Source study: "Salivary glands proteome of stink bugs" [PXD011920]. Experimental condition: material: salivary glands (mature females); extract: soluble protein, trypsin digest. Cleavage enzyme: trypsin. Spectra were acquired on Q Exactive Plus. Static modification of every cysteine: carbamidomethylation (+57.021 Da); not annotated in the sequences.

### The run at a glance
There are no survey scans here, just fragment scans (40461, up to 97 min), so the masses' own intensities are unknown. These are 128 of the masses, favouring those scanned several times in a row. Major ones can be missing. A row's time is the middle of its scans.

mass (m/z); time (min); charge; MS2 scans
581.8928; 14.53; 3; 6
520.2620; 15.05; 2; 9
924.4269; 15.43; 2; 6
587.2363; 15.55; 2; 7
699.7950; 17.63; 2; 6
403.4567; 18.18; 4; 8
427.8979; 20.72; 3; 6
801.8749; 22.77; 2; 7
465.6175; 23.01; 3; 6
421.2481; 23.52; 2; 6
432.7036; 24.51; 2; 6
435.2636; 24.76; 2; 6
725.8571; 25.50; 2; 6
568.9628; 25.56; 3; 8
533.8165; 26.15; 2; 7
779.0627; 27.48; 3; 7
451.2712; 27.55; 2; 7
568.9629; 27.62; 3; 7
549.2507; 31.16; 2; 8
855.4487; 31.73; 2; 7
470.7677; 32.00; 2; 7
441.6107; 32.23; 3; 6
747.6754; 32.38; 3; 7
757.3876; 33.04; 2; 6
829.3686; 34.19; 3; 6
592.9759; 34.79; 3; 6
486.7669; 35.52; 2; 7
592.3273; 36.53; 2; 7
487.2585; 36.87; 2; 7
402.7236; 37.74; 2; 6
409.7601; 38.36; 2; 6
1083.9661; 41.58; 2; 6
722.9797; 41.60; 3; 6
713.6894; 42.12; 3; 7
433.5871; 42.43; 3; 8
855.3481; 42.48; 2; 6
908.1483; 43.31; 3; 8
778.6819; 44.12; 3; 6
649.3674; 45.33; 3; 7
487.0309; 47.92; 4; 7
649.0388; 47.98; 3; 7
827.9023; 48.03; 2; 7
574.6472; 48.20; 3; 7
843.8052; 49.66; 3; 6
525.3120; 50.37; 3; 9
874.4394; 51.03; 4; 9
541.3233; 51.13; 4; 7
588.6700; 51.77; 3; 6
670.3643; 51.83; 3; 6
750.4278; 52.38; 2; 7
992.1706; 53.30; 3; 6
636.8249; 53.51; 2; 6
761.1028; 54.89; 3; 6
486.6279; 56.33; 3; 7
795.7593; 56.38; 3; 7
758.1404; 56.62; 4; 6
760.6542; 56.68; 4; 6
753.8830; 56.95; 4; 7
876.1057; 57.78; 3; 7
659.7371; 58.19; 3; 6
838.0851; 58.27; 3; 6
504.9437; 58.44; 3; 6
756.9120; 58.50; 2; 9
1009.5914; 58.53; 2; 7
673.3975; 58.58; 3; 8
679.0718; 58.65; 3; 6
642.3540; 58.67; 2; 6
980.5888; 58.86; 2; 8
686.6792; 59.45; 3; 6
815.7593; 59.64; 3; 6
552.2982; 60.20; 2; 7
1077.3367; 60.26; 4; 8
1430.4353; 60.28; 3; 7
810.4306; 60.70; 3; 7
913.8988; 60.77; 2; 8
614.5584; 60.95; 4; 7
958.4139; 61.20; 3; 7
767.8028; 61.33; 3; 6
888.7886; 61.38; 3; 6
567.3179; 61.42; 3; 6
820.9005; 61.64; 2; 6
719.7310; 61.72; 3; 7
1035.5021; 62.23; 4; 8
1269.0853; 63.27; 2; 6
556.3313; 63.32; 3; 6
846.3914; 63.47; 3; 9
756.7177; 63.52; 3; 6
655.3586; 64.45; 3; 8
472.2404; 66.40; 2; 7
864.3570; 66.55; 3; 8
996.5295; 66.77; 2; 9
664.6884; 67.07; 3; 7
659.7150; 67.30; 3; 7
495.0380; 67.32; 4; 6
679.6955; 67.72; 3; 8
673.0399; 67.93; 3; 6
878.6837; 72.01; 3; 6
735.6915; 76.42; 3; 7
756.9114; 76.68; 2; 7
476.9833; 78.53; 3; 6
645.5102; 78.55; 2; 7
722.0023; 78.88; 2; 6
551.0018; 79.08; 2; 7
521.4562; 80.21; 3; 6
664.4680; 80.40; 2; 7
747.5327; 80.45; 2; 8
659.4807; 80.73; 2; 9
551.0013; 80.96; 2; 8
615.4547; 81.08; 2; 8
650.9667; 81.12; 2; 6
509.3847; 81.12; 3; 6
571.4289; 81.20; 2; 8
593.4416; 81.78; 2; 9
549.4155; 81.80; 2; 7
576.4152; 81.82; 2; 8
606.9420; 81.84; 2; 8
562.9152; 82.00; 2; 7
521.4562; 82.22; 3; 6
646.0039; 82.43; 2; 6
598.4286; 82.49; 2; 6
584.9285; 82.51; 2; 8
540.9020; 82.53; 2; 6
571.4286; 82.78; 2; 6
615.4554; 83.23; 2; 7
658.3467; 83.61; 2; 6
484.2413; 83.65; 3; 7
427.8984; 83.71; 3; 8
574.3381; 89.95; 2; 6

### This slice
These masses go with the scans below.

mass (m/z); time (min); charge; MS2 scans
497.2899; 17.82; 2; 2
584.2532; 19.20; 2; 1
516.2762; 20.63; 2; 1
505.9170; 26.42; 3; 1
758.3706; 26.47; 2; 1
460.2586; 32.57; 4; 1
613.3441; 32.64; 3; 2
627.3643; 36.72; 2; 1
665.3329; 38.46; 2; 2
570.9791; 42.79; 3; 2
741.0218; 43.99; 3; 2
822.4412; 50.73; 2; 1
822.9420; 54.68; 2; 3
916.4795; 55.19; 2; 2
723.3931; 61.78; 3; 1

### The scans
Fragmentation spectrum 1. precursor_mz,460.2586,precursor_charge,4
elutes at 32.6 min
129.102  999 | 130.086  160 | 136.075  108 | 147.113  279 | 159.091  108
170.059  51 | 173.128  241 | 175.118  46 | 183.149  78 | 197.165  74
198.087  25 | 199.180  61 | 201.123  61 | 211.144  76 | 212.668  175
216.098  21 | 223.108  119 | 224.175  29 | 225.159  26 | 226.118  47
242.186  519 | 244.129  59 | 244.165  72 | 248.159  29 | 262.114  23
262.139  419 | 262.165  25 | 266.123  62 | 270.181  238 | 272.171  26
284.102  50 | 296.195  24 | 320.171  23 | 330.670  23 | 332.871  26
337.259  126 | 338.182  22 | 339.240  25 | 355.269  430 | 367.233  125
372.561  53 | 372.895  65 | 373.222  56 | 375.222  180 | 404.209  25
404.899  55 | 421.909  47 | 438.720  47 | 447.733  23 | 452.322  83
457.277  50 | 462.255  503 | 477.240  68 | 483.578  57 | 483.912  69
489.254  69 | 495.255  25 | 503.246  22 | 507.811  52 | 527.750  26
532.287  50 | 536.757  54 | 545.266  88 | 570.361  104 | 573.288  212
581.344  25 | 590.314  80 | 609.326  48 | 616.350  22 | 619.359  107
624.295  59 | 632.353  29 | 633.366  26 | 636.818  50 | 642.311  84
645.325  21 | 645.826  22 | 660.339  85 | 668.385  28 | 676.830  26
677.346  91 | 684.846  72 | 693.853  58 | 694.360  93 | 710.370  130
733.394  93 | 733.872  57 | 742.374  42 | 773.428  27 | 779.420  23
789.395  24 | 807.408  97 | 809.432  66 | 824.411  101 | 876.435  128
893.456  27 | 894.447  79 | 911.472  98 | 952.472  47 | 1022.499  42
ID: LKIPPSIHQFSQSLDK, probability 0.99
Identified fragments: {"y1-H2O": 129.102, "b2": 242.186, "y4": 462.255, "b3": 355.269, "y2": 262.139, "y1": 147.113, "internal SI-CO": 173.128, "y5-NH3": 573.288, "y3": 375.222, "y1-NH3": 130.086, "b3-H2O": 337.259, "y7": 824.411, "y12^2 M+1": 694.360, "y6": 677.346, "y9^2": 545.266, "b4": 452.322, "y5": 590.314, "internal IP-CO": 183.149, "internal IP": 211.144, "y12-H2O^2": 684.846, "internal HQ": 266.123, "internal SI": 201.123, "y2-H2O": 244.129, "y12^2": 693.853, "y13-NH3^2": 733.872, "y9-NH3^2": 536.757, "b9^2": 507.811, "internal PPSIH": 532.287, "y11-NH3^2": 636.818, "y8": 952.472, "y13^2": 742.374, "b2-H2O": 224.175, "b2-NH3": 225.159, "internal KIP": 339.240, "b10^2": 581.344, "y13^3": 495.255, "internal SQ-H2O": 198.087, "internal SIH-H2O": 320.171, "y11^2 M+1": 645.826, "internal SIH": 338.182, "b11-NH3^2": 616.350, "internal SQ": 216.098, "y11^2": 645.325}

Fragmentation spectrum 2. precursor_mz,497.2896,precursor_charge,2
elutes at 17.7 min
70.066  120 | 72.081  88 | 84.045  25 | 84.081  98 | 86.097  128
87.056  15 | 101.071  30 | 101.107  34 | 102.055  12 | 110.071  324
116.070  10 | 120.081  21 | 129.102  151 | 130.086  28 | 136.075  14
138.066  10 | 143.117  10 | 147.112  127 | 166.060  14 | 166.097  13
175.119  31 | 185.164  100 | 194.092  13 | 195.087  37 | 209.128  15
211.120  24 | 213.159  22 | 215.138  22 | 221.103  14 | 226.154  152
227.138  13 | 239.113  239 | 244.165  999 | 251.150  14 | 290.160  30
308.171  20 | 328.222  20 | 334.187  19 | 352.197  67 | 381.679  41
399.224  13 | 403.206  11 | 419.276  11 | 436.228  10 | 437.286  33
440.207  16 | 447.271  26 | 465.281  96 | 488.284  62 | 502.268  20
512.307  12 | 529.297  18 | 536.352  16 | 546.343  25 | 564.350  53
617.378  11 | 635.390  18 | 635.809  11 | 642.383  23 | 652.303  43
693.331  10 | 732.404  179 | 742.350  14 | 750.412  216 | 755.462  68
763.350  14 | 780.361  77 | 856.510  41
ID: HTLIVADPK, probability 0.99
Identified fragments: {"y2": 244.165, "imm H": 110.071, "b2": 239.113, "b7": 750.412, "b7-H2O": 732.404, "y2-H2O": 226.154, "y1-H2O": 129.102, "imm L/I": 86.097, "y1": 147.112, "imm P": 70.066, "internal IV-CO": 185.164, "imm K-NH3": 84.081, "b4": 465.281, "imm V": 72.081, "y7": 755.462, "b3": 352.197, "p-H2O^2": 488.284, "b5": 564.350, "y8": 856.510, "imm K": 101.107, "a4": 437.286, "y1-NH3": 130.086, "b4-H2O": 447.271, "b5-H2O": 546.343, "a2": 211.120, "y6": 642.383, "internal TL": 215.138, "internal IV": 213.159, "internal TLI": 328.222, "b3-H2O": 334.187, "y5": 529.297, "b6": 635.390, "a5": 536.352, "b2-H2O": 221.103, "y2-NH3": 227.138, "internal IVAD": 399.224, "b6-H2O": 617.378}

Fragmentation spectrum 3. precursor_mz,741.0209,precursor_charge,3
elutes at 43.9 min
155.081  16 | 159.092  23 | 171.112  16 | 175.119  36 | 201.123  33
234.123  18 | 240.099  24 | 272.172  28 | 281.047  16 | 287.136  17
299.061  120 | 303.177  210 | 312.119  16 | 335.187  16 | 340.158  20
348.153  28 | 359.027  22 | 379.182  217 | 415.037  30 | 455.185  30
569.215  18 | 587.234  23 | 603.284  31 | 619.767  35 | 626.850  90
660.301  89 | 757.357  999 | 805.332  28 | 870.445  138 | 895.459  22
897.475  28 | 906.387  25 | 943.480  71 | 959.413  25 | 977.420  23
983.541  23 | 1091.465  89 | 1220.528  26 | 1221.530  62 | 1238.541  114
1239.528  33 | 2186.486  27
ID: EAEQEFATANFLLPGGQDQR, probability 0.99
Identified fragments: {"y7": 757.357, "y7^2": 379.182, "y2": 303.177, "y8": 870.445, "b11": 1238.541, "b10": 1091.465, "y6": 660.301, "y1": 175.119, "y5": 603.284, "internal PGGQD": 455.185, "internal EFA": 348.153, "b7": 805.332, "b11-H2O": 1220.528, "b8": 906.387, "b9-H2O": 959.413, "b5": 587.234, "b9": 977.420, "y9": 983.541, "b5-H2O": 569.215, "internal TAN": 287.136, "internal PG": 155.081, "b3-H2O": 312.119}

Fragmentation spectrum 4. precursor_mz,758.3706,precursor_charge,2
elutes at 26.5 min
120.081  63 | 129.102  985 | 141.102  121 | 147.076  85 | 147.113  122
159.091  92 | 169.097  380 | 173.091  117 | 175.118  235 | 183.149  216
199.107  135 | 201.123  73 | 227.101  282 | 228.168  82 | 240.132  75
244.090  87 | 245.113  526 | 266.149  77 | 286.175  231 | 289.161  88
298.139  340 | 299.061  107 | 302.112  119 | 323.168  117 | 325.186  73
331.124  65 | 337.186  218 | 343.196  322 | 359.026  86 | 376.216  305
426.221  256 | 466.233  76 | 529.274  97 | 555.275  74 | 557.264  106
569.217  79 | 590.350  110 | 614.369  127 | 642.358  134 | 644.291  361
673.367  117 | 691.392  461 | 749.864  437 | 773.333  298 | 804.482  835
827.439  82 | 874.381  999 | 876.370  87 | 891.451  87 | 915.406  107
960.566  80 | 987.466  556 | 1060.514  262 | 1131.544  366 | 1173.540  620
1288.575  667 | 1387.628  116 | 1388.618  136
ID: KVDWLTESMHNR, probability 0.99
Identified fragments: {"y7": 874.381, "y10": 1288.575, "y9": 1173.540, "y8": 987.466, "p-NH3^2": 749.864, "y5": 644.291, "b3": 343.196, "y6": 773.333, "y3": 426.221, "y1": 175.118, "b5": 642.358, "internal DW": 302.112, "y11": 1387.628, "y4": 557.264, "b4": 529.274, "imm W": 159.091, "y2": 289.161, "b2": 228.168, "b3-H2O": 325.186}

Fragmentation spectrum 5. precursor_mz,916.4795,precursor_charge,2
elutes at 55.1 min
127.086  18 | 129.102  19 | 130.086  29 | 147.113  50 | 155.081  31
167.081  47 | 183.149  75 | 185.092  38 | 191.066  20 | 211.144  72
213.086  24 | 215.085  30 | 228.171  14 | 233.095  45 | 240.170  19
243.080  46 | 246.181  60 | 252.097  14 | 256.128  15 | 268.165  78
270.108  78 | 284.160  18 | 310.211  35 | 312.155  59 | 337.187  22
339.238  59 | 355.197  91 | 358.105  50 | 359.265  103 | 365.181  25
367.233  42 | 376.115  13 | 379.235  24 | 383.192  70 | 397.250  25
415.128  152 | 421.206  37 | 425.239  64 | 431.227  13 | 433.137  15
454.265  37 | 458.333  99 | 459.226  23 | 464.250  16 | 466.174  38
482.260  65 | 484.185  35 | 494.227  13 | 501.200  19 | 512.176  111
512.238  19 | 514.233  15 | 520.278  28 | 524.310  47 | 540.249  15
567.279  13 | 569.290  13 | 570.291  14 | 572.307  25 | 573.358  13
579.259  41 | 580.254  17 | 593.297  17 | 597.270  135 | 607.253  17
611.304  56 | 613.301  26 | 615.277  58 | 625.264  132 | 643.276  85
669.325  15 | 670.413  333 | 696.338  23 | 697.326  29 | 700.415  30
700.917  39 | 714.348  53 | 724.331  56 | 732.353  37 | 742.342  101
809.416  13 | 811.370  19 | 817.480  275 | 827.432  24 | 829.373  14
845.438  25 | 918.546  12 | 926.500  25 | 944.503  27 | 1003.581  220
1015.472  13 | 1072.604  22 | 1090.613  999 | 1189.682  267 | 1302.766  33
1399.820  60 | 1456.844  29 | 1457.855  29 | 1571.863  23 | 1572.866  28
ID: unidentified

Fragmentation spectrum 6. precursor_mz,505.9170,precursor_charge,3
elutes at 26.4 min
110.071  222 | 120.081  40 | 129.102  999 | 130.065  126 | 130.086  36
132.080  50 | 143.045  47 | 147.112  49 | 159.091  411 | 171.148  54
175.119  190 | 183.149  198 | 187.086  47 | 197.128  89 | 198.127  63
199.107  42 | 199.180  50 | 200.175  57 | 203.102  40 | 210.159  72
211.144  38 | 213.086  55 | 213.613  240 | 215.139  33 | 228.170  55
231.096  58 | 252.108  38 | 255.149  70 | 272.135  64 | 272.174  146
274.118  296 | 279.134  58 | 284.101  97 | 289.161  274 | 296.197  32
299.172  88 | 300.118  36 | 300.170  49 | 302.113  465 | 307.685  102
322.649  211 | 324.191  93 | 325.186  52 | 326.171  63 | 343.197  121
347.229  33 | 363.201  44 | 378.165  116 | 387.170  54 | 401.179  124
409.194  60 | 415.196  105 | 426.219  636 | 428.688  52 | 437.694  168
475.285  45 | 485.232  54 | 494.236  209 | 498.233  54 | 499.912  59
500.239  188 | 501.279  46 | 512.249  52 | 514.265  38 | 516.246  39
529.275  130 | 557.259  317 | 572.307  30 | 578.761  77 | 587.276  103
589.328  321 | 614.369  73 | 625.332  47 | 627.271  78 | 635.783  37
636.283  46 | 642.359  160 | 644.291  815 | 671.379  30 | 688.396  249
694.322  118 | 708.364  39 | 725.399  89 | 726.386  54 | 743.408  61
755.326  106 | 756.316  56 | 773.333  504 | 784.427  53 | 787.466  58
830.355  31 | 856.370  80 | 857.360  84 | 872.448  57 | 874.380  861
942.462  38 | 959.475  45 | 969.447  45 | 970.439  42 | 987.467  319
Same neutral mass as scan 4, at another charge and at about the same time. The peaks in common include that scan's y1, y2, y3, y4, y5, y6, y7 and y8.
ID: KVDWLTESMHNR, probability 0.99
Identified fragments: {"y7": 874.380, "y5": 644.291, "y3": 426.219, "y6": 773.333, "internal DW": 302.113, "imm W": 159.091, "y8": 987.467, "y4": 557.259, "internal DW-CO": 274.118, "y2": 289.161, "y3^2": 213.613, "imm H": 110.071, "y5^2": 322.649, "y8^2": 494.236, "y1": 175.119, "p-NH3^3": 500.239, "y7^2": 437.694, "b5": 642.359, "internal WL-CO": 272.174, "b4": 529.275, "internal VDW": 401.179, "b3": 343.197, "y11^2": 694.322, "y6-H2O^2": 378.165, "y6-H2O": 755.326, "internal DWL": 415.196, "y9^2": 587.276, "internal LT-H2O": 197.128, "b6-H2O": 725.399, "y7-NH3": 857.360, "y7-H2O": 856.370, "y5-NH3": 627.271, "y9-NH3^2": 578.761, "b2-H2O": 210.159, "y2-NH3": 272.135, "b3-NH3": 326.171, "b6": 743.408, "y3-NH3": 409.194, "p-H2O^3": 499.912, "y4^2": 279.134, "internal TE": 231.096, "b7": 872.448, "a2": 200.175, "b2": 228.170, "internal TE-H2O": 213.086, "y8-H2O^2": 485.232, "y6^2": 387.170, "b6-NH3": 726.386, "b3-H2O": 325.186, "y7-H2O^2": 428.688, "b4-NH3": 512.249, "internal WL": 300.170, "b5-NH3": 625.332, "y10-H2O^2 M+1": 636.283, "a4": 501.279, "b8": 959.475, "y8-H2O": 969.447, "b6-H2O^2": 363.201, "y8-NH3": 970.439, "internal TE-CO": 203.102, "internal DWLT": 516.246, "internal VDWL": 514.265, "b8-NH3": 942.462, "b2-NH3": 211.144, "internal HN": 252.108, "y10-H2O^2": 635.783, "internal LT": 215.139}

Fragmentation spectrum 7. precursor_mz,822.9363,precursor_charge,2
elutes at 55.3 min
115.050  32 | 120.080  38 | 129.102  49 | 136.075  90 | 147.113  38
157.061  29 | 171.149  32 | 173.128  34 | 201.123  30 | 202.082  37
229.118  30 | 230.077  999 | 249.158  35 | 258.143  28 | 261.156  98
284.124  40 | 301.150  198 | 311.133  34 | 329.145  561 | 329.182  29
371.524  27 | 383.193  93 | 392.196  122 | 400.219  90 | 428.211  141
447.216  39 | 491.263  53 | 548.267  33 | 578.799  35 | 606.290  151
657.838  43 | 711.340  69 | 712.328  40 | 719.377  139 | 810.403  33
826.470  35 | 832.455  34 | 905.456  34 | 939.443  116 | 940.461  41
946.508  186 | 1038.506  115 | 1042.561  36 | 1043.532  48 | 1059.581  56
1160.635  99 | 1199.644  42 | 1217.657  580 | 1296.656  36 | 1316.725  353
ID: NN[Deamidated]VVGTLNLLDVMNK, probability 0.70 or N[Deamidated]NVVGTLNLLDVMNK, probability 0.30
Identified fragments for the first candidate: {"b2": 230.077, "y11": 1217.657, "b3": 329.145, "y12": 1316.725, "a3": 301.150, "y8": 946.508, "y5": 606.290, "b4": 428.211, "y6": 719.377, "y3": 392.196, "y10": 1160.635, "y2": 261.156, "a4": 400.219, "y9": 1059.581, "y4": 491.263, "y1-H2O": 129.102, "y11-H2O": 1199.644, "y1": 147.113, "a2": 202.082, "y9-NH3": 1042.561, "b3-H2O": 311.133, "y7": 832.455, "internal LD": 229.118, "internal LD-CO": 201.123, "internal TLN": 329.182, "internal VGT": 258.143}

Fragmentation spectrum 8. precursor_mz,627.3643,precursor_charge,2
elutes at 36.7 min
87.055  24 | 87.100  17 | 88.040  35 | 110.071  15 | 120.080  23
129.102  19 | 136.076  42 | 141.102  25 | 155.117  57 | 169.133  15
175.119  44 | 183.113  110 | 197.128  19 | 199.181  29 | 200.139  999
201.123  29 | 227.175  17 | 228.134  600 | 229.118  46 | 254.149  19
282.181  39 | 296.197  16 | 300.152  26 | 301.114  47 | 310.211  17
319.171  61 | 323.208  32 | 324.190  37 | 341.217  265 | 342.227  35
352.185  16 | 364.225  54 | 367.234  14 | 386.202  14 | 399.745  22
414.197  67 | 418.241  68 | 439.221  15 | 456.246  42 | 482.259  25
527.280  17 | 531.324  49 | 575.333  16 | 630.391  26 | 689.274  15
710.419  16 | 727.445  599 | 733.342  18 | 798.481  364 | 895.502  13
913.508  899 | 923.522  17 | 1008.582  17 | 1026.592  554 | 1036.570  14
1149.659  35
ID: NLIDAPVIVGSR, probability 0.99
Identified fragments: {"a2": 200.139, "y9": 913.508, "b2": 228.134, "y7": 727.445, "y10": 1026.592, "y8": 798.481, "b3": 341.217, "y4": 418.241, "y3": 319.171, "y7^2": 364.225, "y5": 531.324, "internal ID": 229.118, "y1": 175.119, "b4": 456.246, "b3-NH3": 324.190, "imm D": 88.040, "b3-H2O": 323.208, "internal LI-CO": 199.181, "internal ID-CO": 201.123, "y6": 630.391, "a1": 87.055, "y8^2": 399.745, "internal PV": 197.128, "y10-H2O": 1008.582, "internal PVI": 310.211, "internal LI": 227.175, "b5": 527.280, "y7-NH3": 710.419, "b4-NH3": 439.221, "internal PV-CO": 169.133, "y9-H2O": 895.502}

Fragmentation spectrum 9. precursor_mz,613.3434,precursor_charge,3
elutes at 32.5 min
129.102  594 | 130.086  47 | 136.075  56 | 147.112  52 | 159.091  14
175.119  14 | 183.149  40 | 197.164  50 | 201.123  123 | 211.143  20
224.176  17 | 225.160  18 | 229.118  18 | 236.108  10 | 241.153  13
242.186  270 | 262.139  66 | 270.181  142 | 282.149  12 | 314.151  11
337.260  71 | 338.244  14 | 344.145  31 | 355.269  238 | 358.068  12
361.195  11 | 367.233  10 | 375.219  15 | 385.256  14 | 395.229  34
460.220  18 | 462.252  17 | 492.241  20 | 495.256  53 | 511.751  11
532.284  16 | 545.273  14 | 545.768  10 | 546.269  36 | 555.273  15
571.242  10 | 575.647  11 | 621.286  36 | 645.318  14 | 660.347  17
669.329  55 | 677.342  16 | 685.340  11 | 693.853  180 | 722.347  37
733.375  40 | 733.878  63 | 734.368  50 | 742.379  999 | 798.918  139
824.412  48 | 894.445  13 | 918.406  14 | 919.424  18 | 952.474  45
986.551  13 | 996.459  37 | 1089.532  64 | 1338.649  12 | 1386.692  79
Same neutral mass as scan 1, in a different charge state and at about the same time. The peaks in common include scan 1's y6, y7, y8, y9^2, y11^2, y12^2, y13^2 and y13^3.
ID: LKIPPSIHQFSQSLDK, probability 0.99
Identified fragments: {"y13^2": 742.379, "y1-H2O": 129.102, "b2": 242.186, "b3": 355.269, "y12^2": 693.853, "y14^2": 798.918, "internal SI": 201.123, "y12": 1386.692, "b3-H2O": 337.260, "y2": 262.139, "y9": 1089.532, "y13-H2O^2 M+1": 733.878, "y13^3": 495.256, "y1": 147.112, "y7": 824.412, "y1-NH3": 130.086, "y8": 952.474, "y13-H2O^2": 733.375, "internal IP-CO": 183.149, "internal IPPS": 395.229, "internal IP": 211.143, "b2-NH3": 225.160, "internal LD": 229.118, "y4": 462.252, "b2-H2O": 224.176, "internal PPSIHQ": 660.347, "y6": 677.342, "internal PPSIH": 532.284, "y3": 375.219, "y9^2": 545.273, "y11^2": 645.318, "b3-NH3": 338.244, "y12-NH3^2": 685.340, "y15^3": 575.647}

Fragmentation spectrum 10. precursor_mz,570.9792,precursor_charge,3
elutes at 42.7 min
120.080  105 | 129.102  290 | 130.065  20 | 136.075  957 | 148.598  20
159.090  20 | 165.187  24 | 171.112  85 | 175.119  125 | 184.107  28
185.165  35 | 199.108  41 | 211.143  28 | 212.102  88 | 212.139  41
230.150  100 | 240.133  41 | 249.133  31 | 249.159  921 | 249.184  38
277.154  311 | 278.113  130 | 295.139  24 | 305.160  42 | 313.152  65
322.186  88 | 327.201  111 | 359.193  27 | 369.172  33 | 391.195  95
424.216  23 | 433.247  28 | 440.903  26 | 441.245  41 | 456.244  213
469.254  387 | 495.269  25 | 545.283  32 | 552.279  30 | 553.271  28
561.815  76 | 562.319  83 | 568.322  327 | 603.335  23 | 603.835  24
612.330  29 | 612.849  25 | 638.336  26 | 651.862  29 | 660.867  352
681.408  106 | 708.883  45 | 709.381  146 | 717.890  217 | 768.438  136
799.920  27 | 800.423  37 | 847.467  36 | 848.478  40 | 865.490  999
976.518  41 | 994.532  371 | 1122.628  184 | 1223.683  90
ID: unidentified

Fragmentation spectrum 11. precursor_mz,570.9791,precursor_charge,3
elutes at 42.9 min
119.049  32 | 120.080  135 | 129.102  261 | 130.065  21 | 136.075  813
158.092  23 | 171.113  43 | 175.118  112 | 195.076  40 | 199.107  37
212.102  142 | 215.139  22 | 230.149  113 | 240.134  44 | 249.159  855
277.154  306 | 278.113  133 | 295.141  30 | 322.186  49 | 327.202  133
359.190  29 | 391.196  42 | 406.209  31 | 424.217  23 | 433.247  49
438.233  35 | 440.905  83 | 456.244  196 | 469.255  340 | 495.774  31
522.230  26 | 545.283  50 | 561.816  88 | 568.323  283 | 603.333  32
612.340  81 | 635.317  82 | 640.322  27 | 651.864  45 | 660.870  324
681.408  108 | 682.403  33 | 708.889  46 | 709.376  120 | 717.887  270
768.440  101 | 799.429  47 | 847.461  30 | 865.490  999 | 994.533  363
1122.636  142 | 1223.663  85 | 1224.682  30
ID: unassigned

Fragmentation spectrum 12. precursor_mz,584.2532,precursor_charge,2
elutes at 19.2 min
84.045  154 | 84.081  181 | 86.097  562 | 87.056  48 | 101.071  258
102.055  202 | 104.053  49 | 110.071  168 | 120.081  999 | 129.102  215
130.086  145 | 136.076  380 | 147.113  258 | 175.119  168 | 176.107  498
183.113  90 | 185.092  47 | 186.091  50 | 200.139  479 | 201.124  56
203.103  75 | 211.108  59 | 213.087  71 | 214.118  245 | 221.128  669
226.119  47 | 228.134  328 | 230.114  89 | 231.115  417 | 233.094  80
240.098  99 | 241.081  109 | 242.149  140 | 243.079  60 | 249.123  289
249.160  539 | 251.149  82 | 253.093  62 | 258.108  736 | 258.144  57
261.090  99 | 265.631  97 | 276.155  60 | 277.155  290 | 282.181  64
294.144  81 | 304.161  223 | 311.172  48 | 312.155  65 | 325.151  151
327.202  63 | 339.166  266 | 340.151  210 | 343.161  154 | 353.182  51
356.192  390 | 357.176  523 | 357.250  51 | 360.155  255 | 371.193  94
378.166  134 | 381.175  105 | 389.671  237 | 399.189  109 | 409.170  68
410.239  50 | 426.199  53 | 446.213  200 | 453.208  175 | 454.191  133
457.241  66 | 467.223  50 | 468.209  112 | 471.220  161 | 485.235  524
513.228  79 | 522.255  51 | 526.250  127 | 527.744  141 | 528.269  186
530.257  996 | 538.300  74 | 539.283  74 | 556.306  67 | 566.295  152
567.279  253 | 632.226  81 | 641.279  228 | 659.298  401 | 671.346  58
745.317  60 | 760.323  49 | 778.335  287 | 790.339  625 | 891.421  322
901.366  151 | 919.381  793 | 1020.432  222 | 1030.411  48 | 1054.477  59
ID: FTEMEPEER, probability 0.99
Identified fragments: {"imm F": 120.081, "y4": 530.257, "y7": 919.381, "a2": 221.128, "y6": 790.339, "b2-H2O": 231.115, "y5": 659.298, "b2": 249.123, "b3-H2O": 360.155, "y2": 304.161, "y8": 1020.432, "imm E": 102.055, "y1": 175.119, "imm E-H2O": 84.045, "y7-H2O": 901.366, "b3": 378.166, "y4^2": 265.631, "y4-NH3": 513.228, "imm M": 104.053}

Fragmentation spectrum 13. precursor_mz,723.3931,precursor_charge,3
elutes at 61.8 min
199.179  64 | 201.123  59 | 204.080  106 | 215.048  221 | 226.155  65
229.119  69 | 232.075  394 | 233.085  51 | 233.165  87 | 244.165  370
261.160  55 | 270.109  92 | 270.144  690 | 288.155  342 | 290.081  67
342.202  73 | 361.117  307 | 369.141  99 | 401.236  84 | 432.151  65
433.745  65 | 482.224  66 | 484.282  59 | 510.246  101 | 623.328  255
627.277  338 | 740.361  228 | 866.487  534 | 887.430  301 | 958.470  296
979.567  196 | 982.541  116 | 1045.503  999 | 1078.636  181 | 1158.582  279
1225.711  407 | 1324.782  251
ID: ACEAADILVFVLPHQFIPK, probability 0.99
Identified fragments: {"y7": 866.487, "y10": 1225.711, "b2": 232.075, "y2": 244.165, "b3": 361.117, "internal PHQFI": 623.328, "y11": 1324.782, "y8": 979.567, "y9": 1078.636, "a2": 204.080, "internal PHQF": 510.246, "internal DIL": 342.202, "b4": 432.151, "y7^2": 433.745, "y2-H2O": 226.155}

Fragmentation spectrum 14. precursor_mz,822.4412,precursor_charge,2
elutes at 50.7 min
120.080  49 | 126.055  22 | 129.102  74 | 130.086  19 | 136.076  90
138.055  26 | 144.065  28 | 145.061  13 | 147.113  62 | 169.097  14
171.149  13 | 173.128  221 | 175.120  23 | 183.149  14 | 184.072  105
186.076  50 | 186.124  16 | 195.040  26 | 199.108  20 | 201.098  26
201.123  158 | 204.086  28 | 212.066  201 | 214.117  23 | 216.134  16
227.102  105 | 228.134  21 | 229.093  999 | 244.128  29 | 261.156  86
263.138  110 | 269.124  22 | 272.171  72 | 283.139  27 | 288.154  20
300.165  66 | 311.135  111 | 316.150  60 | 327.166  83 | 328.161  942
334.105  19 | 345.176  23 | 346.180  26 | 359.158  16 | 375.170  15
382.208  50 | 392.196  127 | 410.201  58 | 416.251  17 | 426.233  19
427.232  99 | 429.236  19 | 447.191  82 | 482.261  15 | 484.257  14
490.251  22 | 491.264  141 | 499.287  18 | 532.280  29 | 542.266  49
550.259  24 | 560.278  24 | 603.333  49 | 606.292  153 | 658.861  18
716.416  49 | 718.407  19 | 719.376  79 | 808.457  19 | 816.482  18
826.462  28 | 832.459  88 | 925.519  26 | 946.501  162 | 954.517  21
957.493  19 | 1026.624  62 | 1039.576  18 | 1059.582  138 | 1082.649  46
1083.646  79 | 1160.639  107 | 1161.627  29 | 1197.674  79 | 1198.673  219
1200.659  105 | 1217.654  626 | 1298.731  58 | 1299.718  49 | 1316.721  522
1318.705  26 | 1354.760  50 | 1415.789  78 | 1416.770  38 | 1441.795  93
ID: NNVVGTLNLLDVMNK, probability 0.99
Identified fragments: {"b2": 229.093, "b3": 328.161, "y11": 1217.654, "y12": 1316.721, "b2-NH3": 212.066, "y8": 946.501, "y5": 606.292, "y4": 491.264, "y9": 1059.582, "y3": 392.196, "b3-NH3": 311.135, "y10": 1160.639, "b4": 427.232, "y7": 832.459, "y2": 261.156, "y6": 719.376, "y13": 1415.789, "y1-H2O": 129.102, "a3": 300.165, "y1": 147.113, "b4-NH3": 410.201, "y2-NH3": 244.128, "a2": 201.098, "internal NV": 214.117, "internal LN": 228.134, "y1-NH3": 130.086, "y12^2": 658.861, "internal NV-CO": 186.124, "y3-NH3": 375.170}

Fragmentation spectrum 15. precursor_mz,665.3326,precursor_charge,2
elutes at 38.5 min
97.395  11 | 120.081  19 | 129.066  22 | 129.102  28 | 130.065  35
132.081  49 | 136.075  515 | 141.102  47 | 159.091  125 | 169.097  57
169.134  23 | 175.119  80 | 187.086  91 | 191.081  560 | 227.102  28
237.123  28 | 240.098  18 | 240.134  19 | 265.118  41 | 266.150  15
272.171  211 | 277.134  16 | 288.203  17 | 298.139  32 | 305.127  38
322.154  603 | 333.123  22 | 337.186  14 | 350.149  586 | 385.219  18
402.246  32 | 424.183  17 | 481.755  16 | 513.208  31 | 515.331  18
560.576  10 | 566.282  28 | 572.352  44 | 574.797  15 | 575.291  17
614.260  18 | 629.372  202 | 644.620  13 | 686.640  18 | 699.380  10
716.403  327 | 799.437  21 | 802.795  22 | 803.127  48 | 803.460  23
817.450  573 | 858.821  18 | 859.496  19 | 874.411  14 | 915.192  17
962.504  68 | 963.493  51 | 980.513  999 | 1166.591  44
ID: no confident match

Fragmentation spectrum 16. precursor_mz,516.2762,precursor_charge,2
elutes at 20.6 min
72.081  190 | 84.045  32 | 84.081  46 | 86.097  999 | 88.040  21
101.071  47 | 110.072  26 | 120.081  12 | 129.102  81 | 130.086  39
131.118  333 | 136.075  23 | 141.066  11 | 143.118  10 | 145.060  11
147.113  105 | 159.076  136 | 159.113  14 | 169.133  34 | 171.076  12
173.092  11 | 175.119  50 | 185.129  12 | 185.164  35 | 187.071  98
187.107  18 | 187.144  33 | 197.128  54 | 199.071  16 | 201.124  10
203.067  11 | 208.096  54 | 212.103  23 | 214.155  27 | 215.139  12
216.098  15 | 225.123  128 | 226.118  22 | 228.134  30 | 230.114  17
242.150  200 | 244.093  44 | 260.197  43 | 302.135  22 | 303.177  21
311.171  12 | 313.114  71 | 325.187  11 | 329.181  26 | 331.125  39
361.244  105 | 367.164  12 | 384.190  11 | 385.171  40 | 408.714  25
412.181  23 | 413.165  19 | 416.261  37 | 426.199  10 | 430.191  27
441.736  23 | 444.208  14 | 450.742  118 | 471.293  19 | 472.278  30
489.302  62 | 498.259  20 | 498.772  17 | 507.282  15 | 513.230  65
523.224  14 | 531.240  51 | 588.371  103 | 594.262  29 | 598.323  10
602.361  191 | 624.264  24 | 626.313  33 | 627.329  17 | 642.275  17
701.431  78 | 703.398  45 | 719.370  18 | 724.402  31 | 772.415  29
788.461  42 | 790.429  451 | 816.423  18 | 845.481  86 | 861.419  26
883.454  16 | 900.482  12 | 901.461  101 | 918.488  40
ID: DAGSVSVLQR, probability 0.85
Identified fragments: {"imm L/I": 86.097, "y5": 602.361, "imm V": 72.081, "a2": 159.076, "b2": 187.071, "y8": 845.481, "y6": 701.431, "b4-H2O": 313.114, "y1": 175.119, "imm Q": 101.071, "b3": 244.093, "y7": 788.461, "b4": 331.125, "y3": 416.261, "imm Q-NH3": 84.045, "b5": 430.191, "b5-H2O": 412.181, "a1": 88.040, "y2": 303.177, "a3": 216.098}

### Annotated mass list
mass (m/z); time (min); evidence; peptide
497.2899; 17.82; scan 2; HTLIVADPK
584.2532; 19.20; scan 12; FTEMEPEER
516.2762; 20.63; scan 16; DAGSVSVLQR
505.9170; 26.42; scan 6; KVDWLTESMHNR
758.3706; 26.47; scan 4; KVDWLTESMHNR
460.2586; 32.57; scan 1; LKIPPSIHQFSQSLDK
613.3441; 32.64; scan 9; LKIPPSIHQFSQSLDK
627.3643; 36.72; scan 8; NLIDAPVIVGSR
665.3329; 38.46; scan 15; not assigned
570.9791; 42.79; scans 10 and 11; not assigned
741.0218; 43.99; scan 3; EAEQEFATANFLLPGGQDQR
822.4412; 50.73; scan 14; NNVVGTLNLLDVMNK
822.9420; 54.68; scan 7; NN[Deamidated]VVGTLNLLDVMNK (site uncertain)
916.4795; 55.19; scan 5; not assigned
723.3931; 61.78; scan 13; ACEAADILVFVLPHQFIPK